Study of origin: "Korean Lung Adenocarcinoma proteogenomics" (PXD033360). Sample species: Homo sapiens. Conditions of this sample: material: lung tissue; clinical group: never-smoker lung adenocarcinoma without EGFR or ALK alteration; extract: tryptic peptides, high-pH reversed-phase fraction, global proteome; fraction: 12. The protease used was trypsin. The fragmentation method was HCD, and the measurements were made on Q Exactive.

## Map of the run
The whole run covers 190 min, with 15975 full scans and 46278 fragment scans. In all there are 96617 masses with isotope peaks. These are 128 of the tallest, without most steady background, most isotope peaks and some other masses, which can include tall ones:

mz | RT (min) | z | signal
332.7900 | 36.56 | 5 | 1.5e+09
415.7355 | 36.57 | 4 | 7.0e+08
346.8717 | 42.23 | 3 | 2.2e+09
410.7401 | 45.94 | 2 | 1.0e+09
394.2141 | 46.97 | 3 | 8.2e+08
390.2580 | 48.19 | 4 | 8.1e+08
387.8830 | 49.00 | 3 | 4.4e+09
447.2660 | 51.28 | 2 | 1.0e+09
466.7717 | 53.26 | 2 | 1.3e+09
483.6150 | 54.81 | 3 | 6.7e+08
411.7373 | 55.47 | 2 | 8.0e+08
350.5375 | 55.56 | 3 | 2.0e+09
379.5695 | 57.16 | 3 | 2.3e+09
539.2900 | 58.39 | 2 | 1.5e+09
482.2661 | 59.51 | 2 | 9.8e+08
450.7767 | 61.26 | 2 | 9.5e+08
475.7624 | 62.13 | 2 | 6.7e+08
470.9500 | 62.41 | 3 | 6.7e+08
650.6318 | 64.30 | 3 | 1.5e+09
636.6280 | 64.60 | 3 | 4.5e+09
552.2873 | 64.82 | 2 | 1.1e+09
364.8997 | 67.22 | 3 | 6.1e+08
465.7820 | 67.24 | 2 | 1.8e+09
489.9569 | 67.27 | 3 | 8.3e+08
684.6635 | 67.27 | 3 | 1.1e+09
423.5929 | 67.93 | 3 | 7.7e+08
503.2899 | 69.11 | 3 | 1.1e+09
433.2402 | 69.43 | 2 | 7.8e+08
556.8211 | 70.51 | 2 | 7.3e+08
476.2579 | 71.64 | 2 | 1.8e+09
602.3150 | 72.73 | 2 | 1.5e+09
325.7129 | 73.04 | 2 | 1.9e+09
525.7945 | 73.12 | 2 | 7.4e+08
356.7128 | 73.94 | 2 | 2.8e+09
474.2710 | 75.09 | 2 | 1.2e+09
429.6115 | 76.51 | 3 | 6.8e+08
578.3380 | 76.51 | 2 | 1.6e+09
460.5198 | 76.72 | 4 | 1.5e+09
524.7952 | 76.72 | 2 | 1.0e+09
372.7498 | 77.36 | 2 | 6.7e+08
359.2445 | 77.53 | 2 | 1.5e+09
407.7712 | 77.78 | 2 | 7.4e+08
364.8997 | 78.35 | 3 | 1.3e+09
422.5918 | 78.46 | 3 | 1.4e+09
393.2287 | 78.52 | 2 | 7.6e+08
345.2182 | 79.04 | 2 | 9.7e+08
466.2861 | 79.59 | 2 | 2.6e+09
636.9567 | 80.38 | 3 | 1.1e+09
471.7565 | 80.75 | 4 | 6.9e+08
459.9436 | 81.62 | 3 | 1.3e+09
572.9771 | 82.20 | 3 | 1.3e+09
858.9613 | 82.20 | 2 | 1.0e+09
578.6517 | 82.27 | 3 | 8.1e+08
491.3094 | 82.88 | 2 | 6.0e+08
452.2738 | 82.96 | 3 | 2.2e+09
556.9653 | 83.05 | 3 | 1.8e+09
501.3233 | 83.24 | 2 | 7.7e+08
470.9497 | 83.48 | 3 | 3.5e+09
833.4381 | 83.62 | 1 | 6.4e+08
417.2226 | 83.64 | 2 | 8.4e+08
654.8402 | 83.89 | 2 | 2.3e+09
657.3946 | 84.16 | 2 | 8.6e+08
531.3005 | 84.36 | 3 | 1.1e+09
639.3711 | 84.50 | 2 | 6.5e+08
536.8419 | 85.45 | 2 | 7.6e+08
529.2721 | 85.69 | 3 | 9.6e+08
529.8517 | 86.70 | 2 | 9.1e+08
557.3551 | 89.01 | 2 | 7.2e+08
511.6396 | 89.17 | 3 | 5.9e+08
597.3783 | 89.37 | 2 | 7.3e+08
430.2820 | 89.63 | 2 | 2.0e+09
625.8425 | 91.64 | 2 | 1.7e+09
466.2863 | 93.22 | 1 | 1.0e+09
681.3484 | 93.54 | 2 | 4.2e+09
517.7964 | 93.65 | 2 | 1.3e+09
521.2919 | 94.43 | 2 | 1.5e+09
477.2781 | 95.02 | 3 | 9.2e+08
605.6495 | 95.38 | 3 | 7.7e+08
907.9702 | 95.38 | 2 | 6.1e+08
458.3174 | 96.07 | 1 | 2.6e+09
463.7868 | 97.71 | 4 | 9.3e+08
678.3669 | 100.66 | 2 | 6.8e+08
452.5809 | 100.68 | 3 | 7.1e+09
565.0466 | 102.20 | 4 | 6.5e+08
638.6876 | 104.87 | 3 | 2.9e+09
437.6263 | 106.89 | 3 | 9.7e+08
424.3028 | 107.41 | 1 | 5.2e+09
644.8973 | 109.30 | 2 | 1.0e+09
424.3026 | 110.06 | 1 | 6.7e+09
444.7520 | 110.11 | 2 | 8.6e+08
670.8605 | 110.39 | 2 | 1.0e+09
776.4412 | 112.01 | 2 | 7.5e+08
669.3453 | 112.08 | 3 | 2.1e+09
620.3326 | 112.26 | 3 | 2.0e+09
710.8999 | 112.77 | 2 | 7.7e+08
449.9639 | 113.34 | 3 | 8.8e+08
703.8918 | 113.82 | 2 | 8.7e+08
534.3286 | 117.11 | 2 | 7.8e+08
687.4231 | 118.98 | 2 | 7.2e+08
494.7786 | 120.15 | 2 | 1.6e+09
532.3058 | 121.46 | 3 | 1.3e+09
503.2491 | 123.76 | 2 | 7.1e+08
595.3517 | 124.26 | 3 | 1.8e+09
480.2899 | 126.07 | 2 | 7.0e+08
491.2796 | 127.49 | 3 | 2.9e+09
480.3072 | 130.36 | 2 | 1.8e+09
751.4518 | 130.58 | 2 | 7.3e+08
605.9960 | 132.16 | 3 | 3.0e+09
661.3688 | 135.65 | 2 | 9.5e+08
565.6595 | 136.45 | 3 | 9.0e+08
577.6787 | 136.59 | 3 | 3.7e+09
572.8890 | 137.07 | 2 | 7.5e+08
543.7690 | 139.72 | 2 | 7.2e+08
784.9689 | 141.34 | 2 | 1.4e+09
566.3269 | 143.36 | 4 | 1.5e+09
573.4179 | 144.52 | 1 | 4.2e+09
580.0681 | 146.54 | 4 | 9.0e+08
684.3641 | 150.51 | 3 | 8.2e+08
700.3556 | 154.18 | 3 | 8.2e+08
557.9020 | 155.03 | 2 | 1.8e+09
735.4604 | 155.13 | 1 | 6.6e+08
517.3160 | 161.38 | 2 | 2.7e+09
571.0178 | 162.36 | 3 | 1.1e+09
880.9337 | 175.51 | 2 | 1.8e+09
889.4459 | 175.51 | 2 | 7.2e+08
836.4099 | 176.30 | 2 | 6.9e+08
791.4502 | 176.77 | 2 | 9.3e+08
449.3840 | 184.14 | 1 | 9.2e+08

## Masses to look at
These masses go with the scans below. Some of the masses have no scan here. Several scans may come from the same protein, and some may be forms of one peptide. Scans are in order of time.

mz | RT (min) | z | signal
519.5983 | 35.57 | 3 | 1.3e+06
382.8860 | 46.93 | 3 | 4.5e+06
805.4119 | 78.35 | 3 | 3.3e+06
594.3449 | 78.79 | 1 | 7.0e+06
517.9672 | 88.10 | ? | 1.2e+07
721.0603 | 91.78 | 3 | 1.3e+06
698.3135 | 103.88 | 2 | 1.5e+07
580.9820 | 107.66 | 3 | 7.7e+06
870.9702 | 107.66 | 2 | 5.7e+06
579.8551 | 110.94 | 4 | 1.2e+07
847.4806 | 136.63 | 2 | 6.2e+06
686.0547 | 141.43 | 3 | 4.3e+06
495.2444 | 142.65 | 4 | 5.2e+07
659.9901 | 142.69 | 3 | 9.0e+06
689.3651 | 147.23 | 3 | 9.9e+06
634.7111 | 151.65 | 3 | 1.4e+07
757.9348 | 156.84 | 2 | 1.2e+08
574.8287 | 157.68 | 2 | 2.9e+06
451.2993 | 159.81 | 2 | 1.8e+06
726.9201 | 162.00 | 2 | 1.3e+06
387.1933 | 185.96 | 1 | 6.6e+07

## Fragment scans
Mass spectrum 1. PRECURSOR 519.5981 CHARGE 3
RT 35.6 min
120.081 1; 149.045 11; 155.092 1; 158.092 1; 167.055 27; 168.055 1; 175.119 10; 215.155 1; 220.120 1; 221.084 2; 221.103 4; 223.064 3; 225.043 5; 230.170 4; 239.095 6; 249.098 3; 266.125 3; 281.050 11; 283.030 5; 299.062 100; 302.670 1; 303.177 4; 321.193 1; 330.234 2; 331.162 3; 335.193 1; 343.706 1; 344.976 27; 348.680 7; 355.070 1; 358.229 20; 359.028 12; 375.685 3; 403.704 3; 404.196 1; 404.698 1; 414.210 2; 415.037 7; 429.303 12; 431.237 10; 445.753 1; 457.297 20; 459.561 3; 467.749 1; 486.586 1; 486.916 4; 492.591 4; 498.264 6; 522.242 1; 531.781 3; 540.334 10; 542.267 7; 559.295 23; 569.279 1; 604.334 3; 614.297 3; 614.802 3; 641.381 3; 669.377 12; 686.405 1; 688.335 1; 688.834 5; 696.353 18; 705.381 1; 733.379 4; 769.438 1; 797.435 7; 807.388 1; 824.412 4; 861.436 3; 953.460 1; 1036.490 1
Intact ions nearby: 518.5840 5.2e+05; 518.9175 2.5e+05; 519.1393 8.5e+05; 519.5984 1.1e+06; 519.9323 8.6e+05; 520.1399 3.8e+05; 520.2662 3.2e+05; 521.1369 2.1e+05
Proposed sequence: [TMT6plex]-QVM[Oxidation]EQHQQQR
How sure: almost certain
Protein: Ena/VASP-like protein (EVL, Q9UI08)
Peaks accounted for: 559.30 = y4; 457.30 = b2; 358.23 = b1; 696.35 = y5; 429.30 = a2; 669.38 = b4-CH4SO; 431.24 = y3; 540.33 = b3-CH4SO; 175.12 = y1; 348.68 = y5 2+; 542.27 = y4-NH3; 797.44 = b5-CH4SO; 498.26 = parent-CH4SO 3+; 733.38 = b4; 303.18 = y2; 230.17 = cleaved tag; 824.41 = y6; 861.44 = b5; 604.33 = b3; 330.23 = a1; 414.21 = y3-NH3; 705.38 = a4; 1036.49 = y8-CH4SO; 158.09 = y1-NH3; 953.46 = y7; 522.24 = QHQQ internal; 404.20 = y6-NH3 2+; 807.39 = y6-NH3

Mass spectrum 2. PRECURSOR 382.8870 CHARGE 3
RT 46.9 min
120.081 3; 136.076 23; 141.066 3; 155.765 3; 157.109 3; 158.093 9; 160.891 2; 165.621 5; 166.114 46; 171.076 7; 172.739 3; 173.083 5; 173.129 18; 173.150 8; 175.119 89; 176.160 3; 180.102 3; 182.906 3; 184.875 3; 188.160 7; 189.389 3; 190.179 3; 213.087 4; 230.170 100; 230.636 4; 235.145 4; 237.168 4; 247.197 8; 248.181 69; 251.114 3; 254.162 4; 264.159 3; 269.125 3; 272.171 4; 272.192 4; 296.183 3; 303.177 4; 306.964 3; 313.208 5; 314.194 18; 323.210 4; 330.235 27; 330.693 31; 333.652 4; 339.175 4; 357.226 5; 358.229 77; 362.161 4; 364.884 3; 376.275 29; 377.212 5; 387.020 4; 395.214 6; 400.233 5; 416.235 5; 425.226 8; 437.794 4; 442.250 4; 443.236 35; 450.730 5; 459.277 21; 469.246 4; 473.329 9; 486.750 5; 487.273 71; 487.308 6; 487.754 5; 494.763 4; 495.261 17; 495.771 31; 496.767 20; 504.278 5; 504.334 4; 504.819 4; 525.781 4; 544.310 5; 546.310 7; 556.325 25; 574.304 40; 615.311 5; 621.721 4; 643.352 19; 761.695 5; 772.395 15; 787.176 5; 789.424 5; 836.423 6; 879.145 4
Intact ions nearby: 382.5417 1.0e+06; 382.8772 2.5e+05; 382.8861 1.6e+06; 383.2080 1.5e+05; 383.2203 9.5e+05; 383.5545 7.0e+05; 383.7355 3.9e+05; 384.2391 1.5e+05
Proposed sequence: [TMT6plex]-QESLERR
How sure: almost certain
Protein: Ena/VASP-like protein (EVL, Q9UI08)
Peaks accounted for: 230.17 = cleaved tag; 175.12 = y1; 358.23 = b1; 487.27 = b2; 166.11 = y2 2+; 574.30 = b3; 443.24 = y3-NH3; 330.69 = y5 2+; 330.24 = a1; 556.33 = y4-NH3; 459.28 = a2; 643.35 = y5-NH3; 314.19 = y2-NH3; 772.40 = y6-NH3; 158.09 = y1-NH3; 546.31 = a3; 395.21 = y6 2+; 377.21 = parent-NH3 3+; 789.42 = y6; 313.21 = y2-H2O; 442.25 = y3-H2O; 230.64 = y3 2+; 157.11 = y1-H2O

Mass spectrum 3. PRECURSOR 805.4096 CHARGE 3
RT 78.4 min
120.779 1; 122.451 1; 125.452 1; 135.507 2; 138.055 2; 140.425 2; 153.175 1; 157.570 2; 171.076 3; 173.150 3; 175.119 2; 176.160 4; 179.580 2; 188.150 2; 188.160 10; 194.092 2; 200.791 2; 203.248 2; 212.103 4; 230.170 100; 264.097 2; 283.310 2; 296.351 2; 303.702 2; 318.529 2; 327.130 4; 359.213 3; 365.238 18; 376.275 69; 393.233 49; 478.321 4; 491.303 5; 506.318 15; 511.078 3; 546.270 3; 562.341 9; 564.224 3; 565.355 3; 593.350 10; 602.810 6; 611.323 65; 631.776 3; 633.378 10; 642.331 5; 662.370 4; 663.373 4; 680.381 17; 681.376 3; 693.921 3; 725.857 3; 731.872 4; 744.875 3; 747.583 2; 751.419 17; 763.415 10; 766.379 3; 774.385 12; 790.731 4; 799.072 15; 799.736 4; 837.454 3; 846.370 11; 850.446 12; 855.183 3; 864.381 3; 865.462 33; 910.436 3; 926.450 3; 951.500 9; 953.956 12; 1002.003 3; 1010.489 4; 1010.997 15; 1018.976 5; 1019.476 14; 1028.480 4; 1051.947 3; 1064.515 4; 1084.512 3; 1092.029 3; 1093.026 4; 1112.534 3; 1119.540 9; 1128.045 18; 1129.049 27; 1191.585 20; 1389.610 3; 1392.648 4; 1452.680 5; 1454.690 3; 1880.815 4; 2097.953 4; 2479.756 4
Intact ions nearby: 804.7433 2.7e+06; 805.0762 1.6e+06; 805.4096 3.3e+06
Proposed sequence: [TMT6plex]-YLSSANPNDNRTSSNADK[TMT6plex] selected as M+2
How sure: almost certain
Protein: Rho-associated protein kinase 1 (ROCK1, Q13464)
Peaks accounted for: 230.17 = cleaved tag; 376.28 = y1; 611.32 = y9 2+; 393.23 = b1; 865.46 = b6; 1191.59 = b9; 365.24 = a1; 751.42 = b5; 680.38 = b4; 799.07 = parent-NH3 3+; 506.32 = b2; 1011.00 = y17 2+ isotope; 1019.48 = b17 2+ isotope; 850.45 = y6; 774.39 = y12 2+; 953.96 = y16 2+; 593.35 = b3; 763.42 = y5; 562.34 = y3; 951.50 = y7; 602.81 = y9-NH3 2+; 491.30 = y2; 1018.98 = b17 2+; 663.37 = b4-H2O isotope; 662.37 = b4-H2O; 1010.49 = y17 2+; 327.13 = PND internal; 478.32 = a2; 212.10 = NP internal; 565.36 = a3; 910.44 = y15 2+; 725.86 = y11 2+

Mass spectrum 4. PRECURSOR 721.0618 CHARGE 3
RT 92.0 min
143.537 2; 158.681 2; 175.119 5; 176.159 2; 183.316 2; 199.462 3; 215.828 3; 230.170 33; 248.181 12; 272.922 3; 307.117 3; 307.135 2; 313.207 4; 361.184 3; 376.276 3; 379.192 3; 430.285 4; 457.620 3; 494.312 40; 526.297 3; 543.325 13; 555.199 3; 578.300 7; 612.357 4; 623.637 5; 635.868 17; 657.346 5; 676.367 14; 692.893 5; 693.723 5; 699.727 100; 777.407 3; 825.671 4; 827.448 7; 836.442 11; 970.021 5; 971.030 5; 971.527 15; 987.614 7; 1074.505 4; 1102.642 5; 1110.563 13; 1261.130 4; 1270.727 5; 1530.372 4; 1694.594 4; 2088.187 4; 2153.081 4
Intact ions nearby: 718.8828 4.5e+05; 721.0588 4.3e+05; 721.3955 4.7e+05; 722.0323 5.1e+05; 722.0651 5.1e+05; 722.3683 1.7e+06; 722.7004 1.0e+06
Proposed sequence: [TMT6plex]-M[Oxidation]LGETNPADSK[TMT6plex]PGTIR
How sure: almost certain
Protein: Isoform 3 of Nucleoside diphosphate kinase B (NME2, P22392-2) (or a close relative)
Peaks accounted for: 699.73 = parent-CH4SO 3+; 494.31 = y7 2+; 230.17 = cleaved tag; 635.87 = y10 2+; 543.33 = y5; 1110.56 = b9-CH4SO; 836.44 = y14 2+; 827.45 = y14-H2O 2+; 987.61 = y7; 692.89 = y11 2+; 1270.73 = y10; 175.12 = y1; 1102.64 = y8; 612.36 = b4-CH4SO; 777.41 = b5; 526.30 = y5-NH3

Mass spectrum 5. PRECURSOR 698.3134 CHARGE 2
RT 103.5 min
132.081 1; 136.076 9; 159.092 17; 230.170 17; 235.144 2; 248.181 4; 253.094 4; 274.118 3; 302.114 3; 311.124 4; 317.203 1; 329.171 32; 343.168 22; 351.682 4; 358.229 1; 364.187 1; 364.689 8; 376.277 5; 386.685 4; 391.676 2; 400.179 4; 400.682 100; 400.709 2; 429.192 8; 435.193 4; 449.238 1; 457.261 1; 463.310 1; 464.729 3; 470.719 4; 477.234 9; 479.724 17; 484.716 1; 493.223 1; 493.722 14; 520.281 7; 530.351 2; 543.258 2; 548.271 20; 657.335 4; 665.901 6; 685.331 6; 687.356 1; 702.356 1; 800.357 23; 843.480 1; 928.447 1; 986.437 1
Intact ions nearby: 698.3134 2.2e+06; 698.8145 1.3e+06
Proposed sequence: [TMT6plex]-SC[Carbamidomethyl]AHDWVYE
How sure: almost certain
Protein: Isoform 3 of Nucleoside diphosphate kinase B (NME2, P22392-2) (or a close relative)
Peaks accounted for: 400.68 = b5 2+; 800.36 = b5; 343.17 = b4 2+; 548.27 = b3; 159.09 = W immonium; 230.17 = cleaved tag; 493.72 = b6 2+; 477.23 = b2; 136.08 = Y immonium; 520.28 = a3; 685.33 = b4; 657.34 = a4; 311.12 = y2; 253.09 = HD internal; 302.11 = DW internal; 274.12 = DW-CO internal; 543.26 = b7 2+; 391.68 = b5-H2O 2+; 484.72 = b6-H2O 2+; 986.44 = b6; 317.20 = b1; 449.24 = a2

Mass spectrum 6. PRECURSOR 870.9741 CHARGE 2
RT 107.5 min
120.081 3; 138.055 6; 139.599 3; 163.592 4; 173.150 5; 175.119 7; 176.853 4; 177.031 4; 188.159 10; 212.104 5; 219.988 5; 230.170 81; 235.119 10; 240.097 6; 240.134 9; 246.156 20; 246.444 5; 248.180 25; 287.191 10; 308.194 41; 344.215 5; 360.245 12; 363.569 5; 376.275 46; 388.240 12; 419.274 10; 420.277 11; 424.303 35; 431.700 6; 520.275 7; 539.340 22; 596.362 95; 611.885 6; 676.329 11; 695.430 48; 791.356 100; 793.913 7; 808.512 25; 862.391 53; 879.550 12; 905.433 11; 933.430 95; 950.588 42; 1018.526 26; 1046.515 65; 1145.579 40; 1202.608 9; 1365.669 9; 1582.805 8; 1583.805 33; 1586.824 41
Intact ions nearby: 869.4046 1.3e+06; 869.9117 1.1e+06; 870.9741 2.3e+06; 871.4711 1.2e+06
Proposed sequence: [TMT6plex]-GTC[Carbamidomethyl]QDAAIVGYK[TMT6plex]
How sure: almost certain
Protein: Profilin-1 (PFN1, P07737)
Peaks accounted for: 791.36 = b5; 596.36 = y3; 933.43 = b7; 230.17 = cleaved tag; 1046.52 = b8; 862.39 = b6; 695.43 = y4; 376.28 = y1; 950.59 = y7; 1145.58 = b9; 1018.53 = a8; 808.51 = y5; 539.34 = y2; 388.24 = b2; 879.55 = y6; 360.25 = a2; 905.43 = a7; 676.33 = b4; 287.19 = b1; 1365.67 = b11; 1202.61 = b10; 520.28 = a3

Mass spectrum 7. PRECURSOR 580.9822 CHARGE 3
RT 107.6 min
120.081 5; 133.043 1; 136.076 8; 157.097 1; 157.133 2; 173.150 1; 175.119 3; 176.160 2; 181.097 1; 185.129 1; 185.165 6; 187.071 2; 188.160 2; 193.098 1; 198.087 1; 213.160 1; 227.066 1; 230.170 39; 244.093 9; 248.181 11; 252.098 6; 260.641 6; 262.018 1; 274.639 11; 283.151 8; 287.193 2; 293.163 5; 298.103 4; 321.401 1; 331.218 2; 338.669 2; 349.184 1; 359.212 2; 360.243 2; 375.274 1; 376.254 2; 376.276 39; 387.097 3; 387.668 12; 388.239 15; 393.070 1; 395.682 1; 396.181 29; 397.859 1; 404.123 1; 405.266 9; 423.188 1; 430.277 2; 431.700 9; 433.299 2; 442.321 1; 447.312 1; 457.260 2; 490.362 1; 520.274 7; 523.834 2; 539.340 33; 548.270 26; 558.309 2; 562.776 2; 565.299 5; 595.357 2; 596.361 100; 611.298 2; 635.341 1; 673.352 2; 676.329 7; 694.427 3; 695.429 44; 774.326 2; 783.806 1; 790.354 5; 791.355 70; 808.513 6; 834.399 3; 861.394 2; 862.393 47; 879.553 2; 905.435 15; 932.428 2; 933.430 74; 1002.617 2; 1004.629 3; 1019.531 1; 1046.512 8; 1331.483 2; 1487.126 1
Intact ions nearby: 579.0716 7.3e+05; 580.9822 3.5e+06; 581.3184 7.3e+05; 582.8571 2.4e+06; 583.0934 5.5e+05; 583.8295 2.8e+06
The same neutral mass as scan 6, at another charge and at about the same time. Recurring here: that scan's b7, b8, y1, y2, y3, y4, y5 and y6.
Proposed sequence: [TMT6plex]-GTC[Carbamidomethyl]QDAAIVGYK[TMT6plex]
How sure: almost certain
Protein: Profilin-1 (PFN1, P07737)
Peaks accounted for: 596.36 = y3; 933.43 = b7; 791.36 = b5; 862.39 = b6; 695.43 = y4; 376.28 = y1; 230.17 = cleaved tag; 539.34 = y2; 548.27 = b3; 905.44 = a7; 388.24 = b2; 244.09 = QD internal; 1046.51 = b8; 136.08 = Y immonium; 676.33 = b4; 520.27 = a3; 185.17 = IV-CO internal; 808.51 = y5; 834.40 = a6; 879.55 = y6; 287.19 = b1; 157.13 = AI-CO internal; 360.24 = a2; 774.33 = b5-NH3; 187.07 = DA internal; 404.12 = C[Carbamidomethyl]QD internal; 157.10 = VG internal; 213.16 = IV internal; 133.04 = C(cam) immonium; 185.13 = AI internal

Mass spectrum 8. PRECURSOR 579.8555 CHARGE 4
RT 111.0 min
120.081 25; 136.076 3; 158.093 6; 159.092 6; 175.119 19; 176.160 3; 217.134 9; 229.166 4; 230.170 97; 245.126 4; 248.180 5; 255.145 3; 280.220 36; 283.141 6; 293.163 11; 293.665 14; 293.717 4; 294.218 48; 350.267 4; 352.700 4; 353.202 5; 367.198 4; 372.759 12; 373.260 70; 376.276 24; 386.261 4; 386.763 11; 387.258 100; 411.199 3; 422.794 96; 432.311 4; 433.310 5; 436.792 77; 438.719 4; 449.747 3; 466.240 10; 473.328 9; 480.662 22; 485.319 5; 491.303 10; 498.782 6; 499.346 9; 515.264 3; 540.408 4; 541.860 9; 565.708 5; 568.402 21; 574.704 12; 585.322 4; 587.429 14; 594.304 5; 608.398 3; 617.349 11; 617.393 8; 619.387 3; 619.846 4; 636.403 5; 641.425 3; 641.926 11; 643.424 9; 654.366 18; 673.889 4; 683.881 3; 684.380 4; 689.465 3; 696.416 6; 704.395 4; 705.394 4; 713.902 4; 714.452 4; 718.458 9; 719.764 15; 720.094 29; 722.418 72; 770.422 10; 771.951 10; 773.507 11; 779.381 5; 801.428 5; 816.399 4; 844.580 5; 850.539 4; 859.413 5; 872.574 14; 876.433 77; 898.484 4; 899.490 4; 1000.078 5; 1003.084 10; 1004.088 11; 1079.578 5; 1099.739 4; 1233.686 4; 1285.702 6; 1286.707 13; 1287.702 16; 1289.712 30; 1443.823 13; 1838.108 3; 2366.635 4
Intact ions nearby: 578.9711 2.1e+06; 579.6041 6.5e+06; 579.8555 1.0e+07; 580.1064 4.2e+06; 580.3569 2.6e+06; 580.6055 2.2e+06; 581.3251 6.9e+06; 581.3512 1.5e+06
Proposed sequence: [TMT6plex]-K[TMT6plex]WVPIK[TMT6plex]PGQQGFSR selected as M+1
How sure: almost certain
Protein: Ena/VASP-like protein (EVL, Q9UI08)
Peaks accounted for: 387.26 = b2 2+; 230.17 = cleaved tag; 876.43 = y8; 436.79 = b3 2+; 722.42 = y11 2+; 294.22 = b1 2+; 120.08 = F immonium; 480.66 = b6 3+; 568.40 = PIK[TMT6plex] internal; 175.12 = y1; 872.57 = b3; 587.43 = b1; 1443.82 = y11; 574.70 = b9 3+; 617.35 = y9 2+; 773.51 = b2; 466.24 = y4; 771.95 = y12 2+; 541.86 = b5 2+; 617.39 = b10 3+; 158.09 = y1-NH3; 159.09 = W immonium; 283.14 = PGQ internal; 859.41 = y8-NH3; 779.38 = y7; 844.58 = a3; 636.40 = b11 3+; 594.30 = y5; 485.32 = b4 2+; 438.72 = y8 2+; 245.13 = y2-NH3; 673.89 = y10 2+; 713.90 = y11-NH3 2+; 1233.69 = y9; 850.54 = PIK[TMT6plex]PGQ internal; 411.20 = PGQQ internal

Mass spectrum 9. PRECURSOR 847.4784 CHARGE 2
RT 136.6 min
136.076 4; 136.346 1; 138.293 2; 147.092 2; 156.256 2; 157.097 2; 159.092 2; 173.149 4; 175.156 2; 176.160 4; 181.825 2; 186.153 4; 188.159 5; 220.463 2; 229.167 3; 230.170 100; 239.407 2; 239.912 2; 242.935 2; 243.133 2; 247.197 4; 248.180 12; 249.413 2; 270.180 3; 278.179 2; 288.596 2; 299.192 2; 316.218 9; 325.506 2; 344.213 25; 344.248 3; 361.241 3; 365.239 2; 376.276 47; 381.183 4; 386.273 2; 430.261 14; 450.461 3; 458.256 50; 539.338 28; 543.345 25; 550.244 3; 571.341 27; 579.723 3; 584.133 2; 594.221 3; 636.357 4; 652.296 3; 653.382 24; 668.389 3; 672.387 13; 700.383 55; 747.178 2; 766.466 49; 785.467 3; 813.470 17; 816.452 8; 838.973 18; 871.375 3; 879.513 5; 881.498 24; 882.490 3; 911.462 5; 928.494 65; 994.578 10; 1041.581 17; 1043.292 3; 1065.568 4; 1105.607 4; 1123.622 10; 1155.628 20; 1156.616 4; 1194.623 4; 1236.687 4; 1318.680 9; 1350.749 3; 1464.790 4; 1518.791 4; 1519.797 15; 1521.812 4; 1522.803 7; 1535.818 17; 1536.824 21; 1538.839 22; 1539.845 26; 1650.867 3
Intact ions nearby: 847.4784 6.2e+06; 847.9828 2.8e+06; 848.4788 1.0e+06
Proposed sequence: [TMT6plex]-NNLEIDLNYK[TMT6plex]
How sure: almost certain
Protein: Rho-associated protein kinase 1 (ROCK1, Q13464)
Peaks accounted for: 230.17 = cleaved tag; 928.49 = b6; 700.38 = b4; 458.26 = b2; 766.47 = y4; 376.28 = y1; 539.34 = y2; 571.34 = b3; 344.21 = b1; 543.35 = a3; 881.50 = y5; 653.38 = y3; 1155.63 = b8; 838.97 = parent-NH3 2+; 1041.58 = b7; 813.47 = b5; 430.26 = a2; 672.39 = a4; 994.58 = y6; 1123.62 = y7; 316.22 = a1; 1318.68 = b9; 911.46 = b6-NH3; 636.36 = y3-NH3; 136.08 = Y immonium; 1105.61 = y7-H2O; 785.47 = a5; 1350.75 = y9; 243.13 = LE internal

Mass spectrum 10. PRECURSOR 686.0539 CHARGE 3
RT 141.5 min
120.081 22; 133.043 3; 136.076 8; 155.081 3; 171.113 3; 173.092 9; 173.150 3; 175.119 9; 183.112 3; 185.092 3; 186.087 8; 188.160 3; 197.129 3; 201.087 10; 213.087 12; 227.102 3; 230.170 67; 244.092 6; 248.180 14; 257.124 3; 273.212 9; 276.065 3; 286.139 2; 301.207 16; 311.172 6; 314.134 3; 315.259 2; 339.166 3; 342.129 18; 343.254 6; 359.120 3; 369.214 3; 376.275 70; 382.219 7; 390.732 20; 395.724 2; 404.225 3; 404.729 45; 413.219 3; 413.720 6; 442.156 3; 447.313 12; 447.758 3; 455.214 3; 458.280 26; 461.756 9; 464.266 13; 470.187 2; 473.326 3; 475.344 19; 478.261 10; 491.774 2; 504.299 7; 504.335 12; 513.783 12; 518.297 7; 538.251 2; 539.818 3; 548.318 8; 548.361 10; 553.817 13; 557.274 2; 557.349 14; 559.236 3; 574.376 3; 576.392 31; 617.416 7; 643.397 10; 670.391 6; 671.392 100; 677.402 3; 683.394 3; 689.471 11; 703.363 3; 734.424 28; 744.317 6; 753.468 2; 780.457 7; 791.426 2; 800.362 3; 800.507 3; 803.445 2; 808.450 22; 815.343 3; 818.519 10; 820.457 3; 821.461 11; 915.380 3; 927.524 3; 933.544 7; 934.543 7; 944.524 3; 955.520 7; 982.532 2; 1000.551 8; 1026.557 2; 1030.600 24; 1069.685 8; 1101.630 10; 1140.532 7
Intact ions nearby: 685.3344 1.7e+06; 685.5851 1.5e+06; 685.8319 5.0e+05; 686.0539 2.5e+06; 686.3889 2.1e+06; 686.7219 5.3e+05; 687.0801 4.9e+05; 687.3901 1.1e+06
Proposed sequence: [TMT6plex]-LDVNHFAPDELTVK[TMT6plex]
How sure: almost certain
Protein: Heat shock protein beta-1 (HSPB1, P04792)
Peaks accounted for: 671.39 = b4; 376.28 = y1; 230.17 = cleaved tag; 404.73 = b5 2+; 576.39 = y3; 458.28 = b2; 1030.60 = y7; 120.08 = F immonium; 808.45 = b5; 475.34 = y2; 342.13 = PDE internal; 557.35 = b3; 213.09 = PD internal; 513.78 = b7 2+; 689.47 = y4; 818.52 = y5; 643.40 = a4; 1101.63 = y8; 478.26 = b6 2+; 780.46 = a5; 955.52 = b6; 934.54 = y6 isotope; 933.54 = y6; 343.25 = b1; 455.21 = PDEL internal; 800.51 = y5-H2O; 185.09 = PD-CO internal; 927.52 = a6; 1026.56 = b7; 791.43 = b5-NH3; 315.26 = a1; 395.72 = b5-H2O 2+

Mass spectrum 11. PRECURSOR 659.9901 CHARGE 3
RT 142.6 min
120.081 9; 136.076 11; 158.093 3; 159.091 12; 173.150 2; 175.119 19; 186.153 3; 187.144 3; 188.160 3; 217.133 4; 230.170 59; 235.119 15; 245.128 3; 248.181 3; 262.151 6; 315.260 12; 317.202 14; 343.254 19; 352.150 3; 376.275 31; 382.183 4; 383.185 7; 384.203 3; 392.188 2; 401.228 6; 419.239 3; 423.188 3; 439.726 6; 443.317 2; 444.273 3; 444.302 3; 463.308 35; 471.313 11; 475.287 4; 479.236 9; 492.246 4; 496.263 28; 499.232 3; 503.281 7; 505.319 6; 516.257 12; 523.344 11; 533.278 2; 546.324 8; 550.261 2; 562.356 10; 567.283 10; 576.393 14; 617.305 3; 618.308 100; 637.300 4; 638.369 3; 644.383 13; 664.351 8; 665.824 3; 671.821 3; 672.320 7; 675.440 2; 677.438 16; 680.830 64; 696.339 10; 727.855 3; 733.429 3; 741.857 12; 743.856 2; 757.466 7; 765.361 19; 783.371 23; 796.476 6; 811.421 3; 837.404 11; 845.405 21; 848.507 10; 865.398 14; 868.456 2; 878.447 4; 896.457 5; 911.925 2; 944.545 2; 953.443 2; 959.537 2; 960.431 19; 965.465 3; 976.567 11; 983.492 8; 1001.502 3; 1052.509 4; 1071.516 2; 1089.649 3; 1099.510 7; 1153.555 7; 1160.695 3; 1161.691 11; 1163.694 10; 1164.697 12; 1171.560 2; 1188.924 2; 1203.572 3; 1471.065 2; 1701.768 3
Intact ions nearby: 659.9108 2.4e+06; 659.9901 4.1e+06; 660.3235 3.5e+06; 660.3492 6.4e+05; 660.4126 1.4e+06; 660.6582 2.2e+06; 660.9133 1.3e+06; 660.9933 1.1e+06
Proposed sequence: [TMT6plex]-SWDPFRDWYPHSR
How sure: almost certain
Protein: Heat shock protein beta-1 (HSPB1, P04792)
Peaks accounted for: 618.31 = b3; 680.83 = y10 2+; 230.17 = cleaved tag; 496.26 = y4; 845.41 = y6; 175.12 = y1; 960.43 = y7; 865.40 = PFRDWY internal; 317.20 = b1; 159.09 = W immonium; 516.26 = DPFR internal; 741.86 = b9 2+; 136.08 = Y immonium; 567.28 = b7 2+; 479.24 = y4-NH3; 120.08 = F immonium; 672.32 = y10-NH3 2+; 1099.51 = y8-NH3; 503.28 = b2; 401.23 = PFR internal; 262.15 = y2; 475.29 = a2; 382.18 = y3-NH3; 1001.50 = b6-NH3; 671.82 = y10-H2O 2+; 158.09 = y1-NH3; 550.26 = y8-NH3 2+

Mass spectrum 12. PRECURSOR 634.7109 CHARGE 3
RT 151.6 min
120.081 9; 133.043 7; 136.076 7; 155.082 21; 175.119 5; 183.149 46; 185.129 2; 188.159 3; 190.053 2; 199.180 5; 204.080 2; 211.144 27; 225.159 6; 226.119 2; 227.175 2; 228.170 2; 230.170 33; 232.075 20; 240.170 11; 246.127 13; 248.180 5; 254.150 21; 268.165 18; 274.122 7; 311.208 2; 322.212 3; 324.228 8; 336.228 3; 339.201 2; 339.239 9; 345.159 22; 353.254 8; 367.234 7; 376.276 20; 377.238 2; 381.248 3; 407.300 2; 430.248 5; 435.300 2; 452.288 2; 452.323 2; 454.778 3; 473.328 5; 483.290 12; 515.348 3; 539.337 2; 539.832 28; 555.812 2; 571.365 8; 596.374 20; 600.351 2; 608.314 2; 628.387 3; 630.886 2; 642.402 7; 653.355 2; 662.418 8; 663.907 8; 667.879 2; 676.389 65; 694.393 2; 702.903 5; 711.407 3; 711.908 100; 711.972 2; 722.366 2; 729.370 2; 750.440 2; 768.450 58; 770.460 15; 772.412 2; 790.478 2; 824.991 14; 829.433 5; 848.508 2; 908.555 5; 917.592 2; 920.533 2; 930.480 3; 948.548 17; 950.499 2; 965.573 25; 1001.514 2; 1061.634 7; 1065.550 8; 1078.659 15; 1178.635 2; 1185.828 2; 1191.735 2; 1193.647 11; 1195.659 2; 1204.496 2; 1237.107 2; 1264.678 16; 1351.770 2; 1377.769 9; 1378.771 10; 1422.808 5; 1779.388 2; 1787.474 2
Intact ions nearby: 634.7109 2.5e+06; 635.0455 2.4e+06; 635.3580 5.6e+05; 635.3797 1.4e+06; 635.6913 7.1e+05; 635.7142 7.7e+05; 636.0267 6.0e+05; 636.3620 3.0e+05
Proposed sequence: VGPLLAC[Carbamidomethyl]IIGTQFRK[TMT6plex]
How sure: almost certain
Protein: Myeloperoxidase (MPO, P05164)
Peaks accounted for: 711.91 = y10 2+; 676.39 = y9 2+; 768.45 = y11 2+; 183.15 = PL-CO internal; 230.17 = cleaved tag; 539.83 = y7 2+; 211.14 = PL internal; 965.57 = y6; 345.16 = LAC[Carbamidomethyl] internal; 254.15 = b3; 155.08 = GP internal; 596.37 = y8 2+; 376.28 = y1; 232.08 = AC[Carbamidomethyl] internal; 268.17 = GPL internal; 948.55 = y6-NH3; 1078.66 = y7; 824.99 = y12 2+; 246.13 = C[Carbamidomethyl]I-CO internal; 483.29 = y6 2+; 339.24 = a4; 120.08 = F immonium; 662.42 = y3-NH3; 324.23 = PLL internal; 274.12 = C[Carbamidomethyl]I internal; 1061.63 = y7-NH3; 133.04 = C(cam) immonium; 367.23 = b4; 199.18 = LL-CO internal; 702.90 = y10-H2O 2+; 1422.81 = y10; 908.56 = y5; 381.25 = GPLL internal; 454.78 = y5 2+; 515.35 = y2-NH3; 1351.77 = y9; 1191.74 = y8; 790.48 = y4-NH3; 204.08 = AC[Carbamidomethyl]-CO internal; 667.88 = y9-NH3 2+; 227.18 = LL internal; 185.13 = LA internal

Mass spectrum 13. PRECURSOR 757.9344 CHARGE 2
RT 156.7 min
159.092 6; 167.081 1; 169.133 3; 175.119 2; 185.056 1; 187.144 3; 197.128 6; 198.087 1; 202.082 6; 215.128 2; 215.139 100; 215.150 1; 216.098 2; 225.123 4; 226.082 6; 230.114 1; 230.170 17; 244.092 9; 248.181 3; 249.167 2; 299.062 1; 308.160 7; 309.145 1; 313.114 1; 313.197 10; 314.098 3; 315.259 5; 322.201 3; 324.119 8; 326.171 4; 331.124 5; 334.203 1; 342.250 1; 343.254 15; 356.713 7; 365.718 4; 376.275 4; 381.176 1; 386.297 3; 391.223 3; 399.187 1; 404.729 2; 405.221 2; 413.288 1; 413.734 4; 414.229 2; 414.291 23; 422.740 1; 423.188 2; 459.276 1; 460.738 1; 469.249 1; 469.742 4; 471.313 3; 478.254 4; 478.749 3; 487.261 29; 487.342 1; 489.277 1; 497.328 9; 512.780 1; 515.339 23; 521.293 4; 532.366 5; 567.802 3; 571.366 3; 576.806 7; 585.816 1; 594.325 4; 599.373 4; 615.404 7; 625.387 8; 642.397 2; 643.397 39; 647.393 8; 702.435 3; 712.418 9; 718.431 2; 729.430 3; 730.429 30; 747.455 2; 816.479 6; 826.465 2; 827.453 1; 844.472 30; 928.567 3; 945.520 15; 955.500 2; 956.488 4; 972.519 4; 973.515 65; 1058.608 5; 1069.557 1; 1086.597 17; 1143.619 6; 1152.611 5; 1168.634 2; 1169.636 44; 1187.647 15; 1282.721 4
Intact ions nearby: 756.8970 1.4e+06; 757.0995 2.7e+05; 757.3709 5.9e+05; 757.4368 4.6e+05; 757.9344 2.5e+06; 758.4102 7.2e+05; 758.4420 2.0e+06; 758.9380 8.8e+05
Proposed sequence: [TMT6plex]-LATQSNEITIPV
How sure: almost certain
Protein: Heat shock protein beta-1 (HSPB1, P04792)
Peaks accounted for: 215.14 = y2; 973.52 = b7; 1169.64 = b9-H2O; 643.40 = b4; 844.47 = b6; 730.43 = b5; 414.29 = b2; 515.34 = b3; 230.17 = cleaved tag; 1086.60 = b8; 1187.65 = b9; 945.52 = a7; 343.25 = b1; 712.42 = b5-H2O; 244.09 = NE internal; 497.33 = b3-H2O; 625.39 = b4-H2O; 615.40 = a4; 197.13 = y2-H2O; 816.48 = a6; 226.08 = NE-H2O internal; 202.08 = SN internal; 315.26 = a1; 331.12 = SNE internal; 1058.61 = a8; 956.49 = b7-NH3; 1282.72 = b10-H2O; 702.44 = a5; 386.30 = a2; 216.10 = QS internal; 955.50 = b7-H2O; 826.47 = b6-H2O; 487.34 = a3; 827.45 = b6-NH3; 230.11 = TQ internal; 198.09 = QS-H2O internal; 313.11 = SNE-H2O internal

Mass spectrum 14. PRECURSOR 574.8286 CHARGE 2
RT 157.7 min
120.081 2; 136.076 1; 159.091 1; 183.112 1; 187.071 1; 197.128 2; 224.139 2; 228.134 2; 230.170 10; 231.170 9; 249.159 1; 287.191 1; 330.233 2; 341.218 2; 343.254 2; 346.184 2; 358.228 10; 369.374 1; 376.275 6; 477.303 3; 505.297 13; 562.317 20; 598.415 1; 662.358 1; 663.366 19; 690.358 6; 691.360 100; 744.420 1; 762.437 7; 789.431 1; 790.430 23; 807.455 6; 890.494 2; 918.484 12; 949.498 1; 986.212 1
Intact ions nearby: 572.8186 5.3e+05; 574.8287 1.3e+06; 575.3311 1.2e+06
Proposed sequence: [TMT6plex]-GAFGEVQLV
How sure: almost certain
Protein: Rho-associated protein kinase 1 (ROCK1, Q13464) (or a close relative)
Peaks accounted for: 691.36 = b5; 790.43 = b6; 562.32 = b4; 663.37 = a5; 505.30 = b3; 918.48 = b7; 358.23 = b2; 230.17 = cleaved tag; 231.17 = y2; 762.44 = a6; 477.30 = a3; 120.08 = F immonium; 890.49 = a7; 341.22 = y3-H2O; 330.23 = a2; 228.13 = VQ internal; 187.07 = GE internal; 287.19 = b1

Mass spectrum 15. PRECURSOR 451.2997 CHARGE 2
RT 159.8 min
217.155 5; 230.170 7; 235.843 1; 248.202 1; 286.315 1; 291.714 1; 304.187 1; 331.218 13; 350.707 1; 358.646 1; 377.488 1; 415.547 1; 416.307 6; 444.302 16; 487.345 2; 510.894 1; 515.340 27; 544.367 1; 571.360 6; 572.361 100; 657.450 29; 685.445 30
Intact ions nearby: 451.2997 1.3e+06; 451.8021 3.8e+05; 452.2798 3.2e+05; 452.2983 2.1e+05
Proposed sequence: [TMT6plex]-TLAGLVV
How sure: highly likely
Alternative assignments: [TMT6plex]-TIAGLVV, less likely
Protein: SWI/SNF complex subunit SMARCC1 (SMARCC1, Q92922) (or a close relative)
Peaks accounted for, taking the likeliest candidate: 572.36 = b4; 685.45 = b5; 657.45 = a5; 515.34 = b3; 444.30 = b2; 331.22 = b1; 230.17 = cleaved tag; 416.31 = a2; 217.16 = y2; 487.35 = a3; 544.37 = a4

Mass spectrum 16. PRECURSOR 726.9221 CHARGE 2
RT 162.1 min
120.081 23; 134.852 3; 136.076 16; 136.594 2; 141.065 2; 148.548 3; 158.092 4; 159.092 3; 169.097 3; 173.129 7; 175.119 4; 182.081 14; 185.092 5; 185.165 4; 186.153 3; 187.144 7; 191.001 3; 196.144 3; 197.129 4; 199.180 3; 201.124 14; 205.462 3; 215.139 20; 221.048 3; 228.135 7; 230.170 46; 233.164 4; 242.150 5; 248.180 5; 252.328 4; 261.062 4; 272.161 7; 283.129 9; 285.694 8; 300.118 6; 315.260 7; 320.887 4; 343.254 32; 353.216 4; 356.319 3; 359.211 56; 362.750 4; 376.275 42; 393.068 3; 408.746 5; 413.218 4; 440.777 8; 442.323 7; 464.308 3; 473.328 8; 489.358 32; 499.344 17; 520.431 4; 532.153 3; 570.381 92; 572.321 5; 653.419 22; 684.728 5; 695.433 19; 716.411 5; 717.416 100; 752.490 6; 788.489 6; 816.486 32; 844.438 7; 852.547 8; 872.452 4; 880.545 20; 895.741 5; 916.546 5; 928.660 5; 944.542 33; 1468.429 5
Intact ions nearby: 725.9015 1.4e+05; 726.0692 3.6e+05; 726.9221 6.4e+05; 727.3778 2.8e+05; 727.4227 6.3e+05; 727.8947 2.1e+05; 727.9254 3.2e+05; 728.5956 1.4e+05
Proposed sequence: [TMT6plex]-IVGAM[Oxidation]VQIITY
How sure: almost certain
Protein: Myeloperoxidase (MPO, P05164)
Peaks accounted for: 717.42 = b5; 570.38 = b4; 230.17 = cleaved tag; 944.54 = b7; 343.25 = b1; 816.49 = b6; 653.42 = b5-CH4SO; 880.55 = b7-CH4SO; 215.14 = IT internal; 499.34 = b3; 136.08 = Y immonium; 182.08 = y1; 283.13 = y2; 187.14 = IT-CO internal; 228.14 = VQ internal; 442.32 = b2; 315.26 = a1; 752.49 = b6-CH4SO; 788.49 = a6; 916.55 = a7; 242.15 = QI internal; 197.13 = IT-H2O internal

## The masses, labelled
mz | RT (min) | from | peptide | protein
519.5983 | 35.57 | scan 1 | [TMT6plex]-QVM[Oxidation]EQHQQQR | EVL
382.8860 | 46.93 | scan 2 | [TMT6plex]-QESLERR | EVL
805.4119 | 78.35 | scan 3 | [TMT6plex]-YLSSANPNDNRTSSNADK[TMT6plex] selected as M+2 | ROCK1
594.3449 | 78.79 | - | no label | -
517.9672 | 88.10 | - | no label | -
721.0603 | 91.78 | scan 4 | [TMT6plex]-M[Oxidation]LGETNPADSK[TMT6plex]PGTIR | NME2 (or a close relative)
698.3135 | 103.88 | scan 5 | [TMT6plex]-SC[Carbamidomethyl]AHDWVYE | NME2 (or a close relative)
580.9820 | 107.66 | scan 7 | [TMT6plex]-GTC[Carbamidomethyl]QDAAIVGYK[TMT6plex] | PFN1
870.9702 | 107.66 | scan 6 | [TMT6plex]-GTC[Carbamidomethyl]QDAAIVGYK[TMT6plex] | PFN1
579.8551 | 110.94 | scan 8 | [TMT6plex]-K[TMT6plex]WVPIK[TMT6plex]PGQQGFSR selected as M+1 | EVL
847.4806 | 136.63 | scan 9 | [TMT6plex]-NNLEIDLNYK[TMT6plex] | ROCK1
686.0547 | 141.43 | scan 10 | [TMT6plex]-LDVNHFAPDELTVK[TMT6plex] | HSPB1
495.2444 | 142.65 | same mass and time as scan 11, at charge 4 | [TMT6plex]-SWDPFRDWYPHSR | HSPB1
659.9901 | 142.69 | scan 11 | [TMT6plex]-SWDPFRDWYPHSR | HSPB1
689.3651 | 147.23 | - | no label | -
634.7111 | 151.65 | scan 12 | VGPLLAC[Carbamidomethyl]IIGTQFRK[TMT6plex] | MPO
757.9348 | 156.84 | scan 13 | [TMT6plex]-LATQSNEITIPV | HSPB1
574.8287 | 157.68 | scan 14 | [TMT6plex]-GAFGEVQLV | ROCK1 (or a close relative)
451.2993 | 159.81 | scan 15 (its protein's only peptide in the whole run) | [TMT6plex]-TLAGLVV | SMARCC1 (or a close relative) (rests on one peptide)
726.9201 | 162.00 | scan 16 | [TMT6plex]-IVGAM[Oxidation]VQIITY | MPO
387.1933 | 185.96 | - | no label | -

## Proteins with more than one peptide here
- Scans 1, 2 and 8: 3 peptides of Ena/VASP-like protein (EVL, Q9UI08). These scans cover residues 22-35 and 140-156 of its 416 residues.
- Scans 3, 9 and 14: 3 peptides of Rho-associated protein kinase 1 (ROCK1, Q13464). These scans cover residues 85-93, 405-422 and 667-676 of its 1354 residues. 1 of the peptides could also come from a close relative.
- Scans 4 and 5: 2 peptides of Isoform 3 of Nucleoside diphosphate kinase B (NME2, P22392-2). These scans cover residues 90-105 and 259-267 of its 267 residues. Each could also come from a close relative.
- Scans 10, 11 and 13: 3 peptides of Heat shock protein beta-1 (HSPB1, P04792). These scans cover residues 15-27, 99-112 and 172-183 of its 205 residues.
- Scans 12 and 16: 2 peptides of Myeloperoxidase (MPO, P05164). These scans cover residues 449-459 and 657-671 of its 745 residues.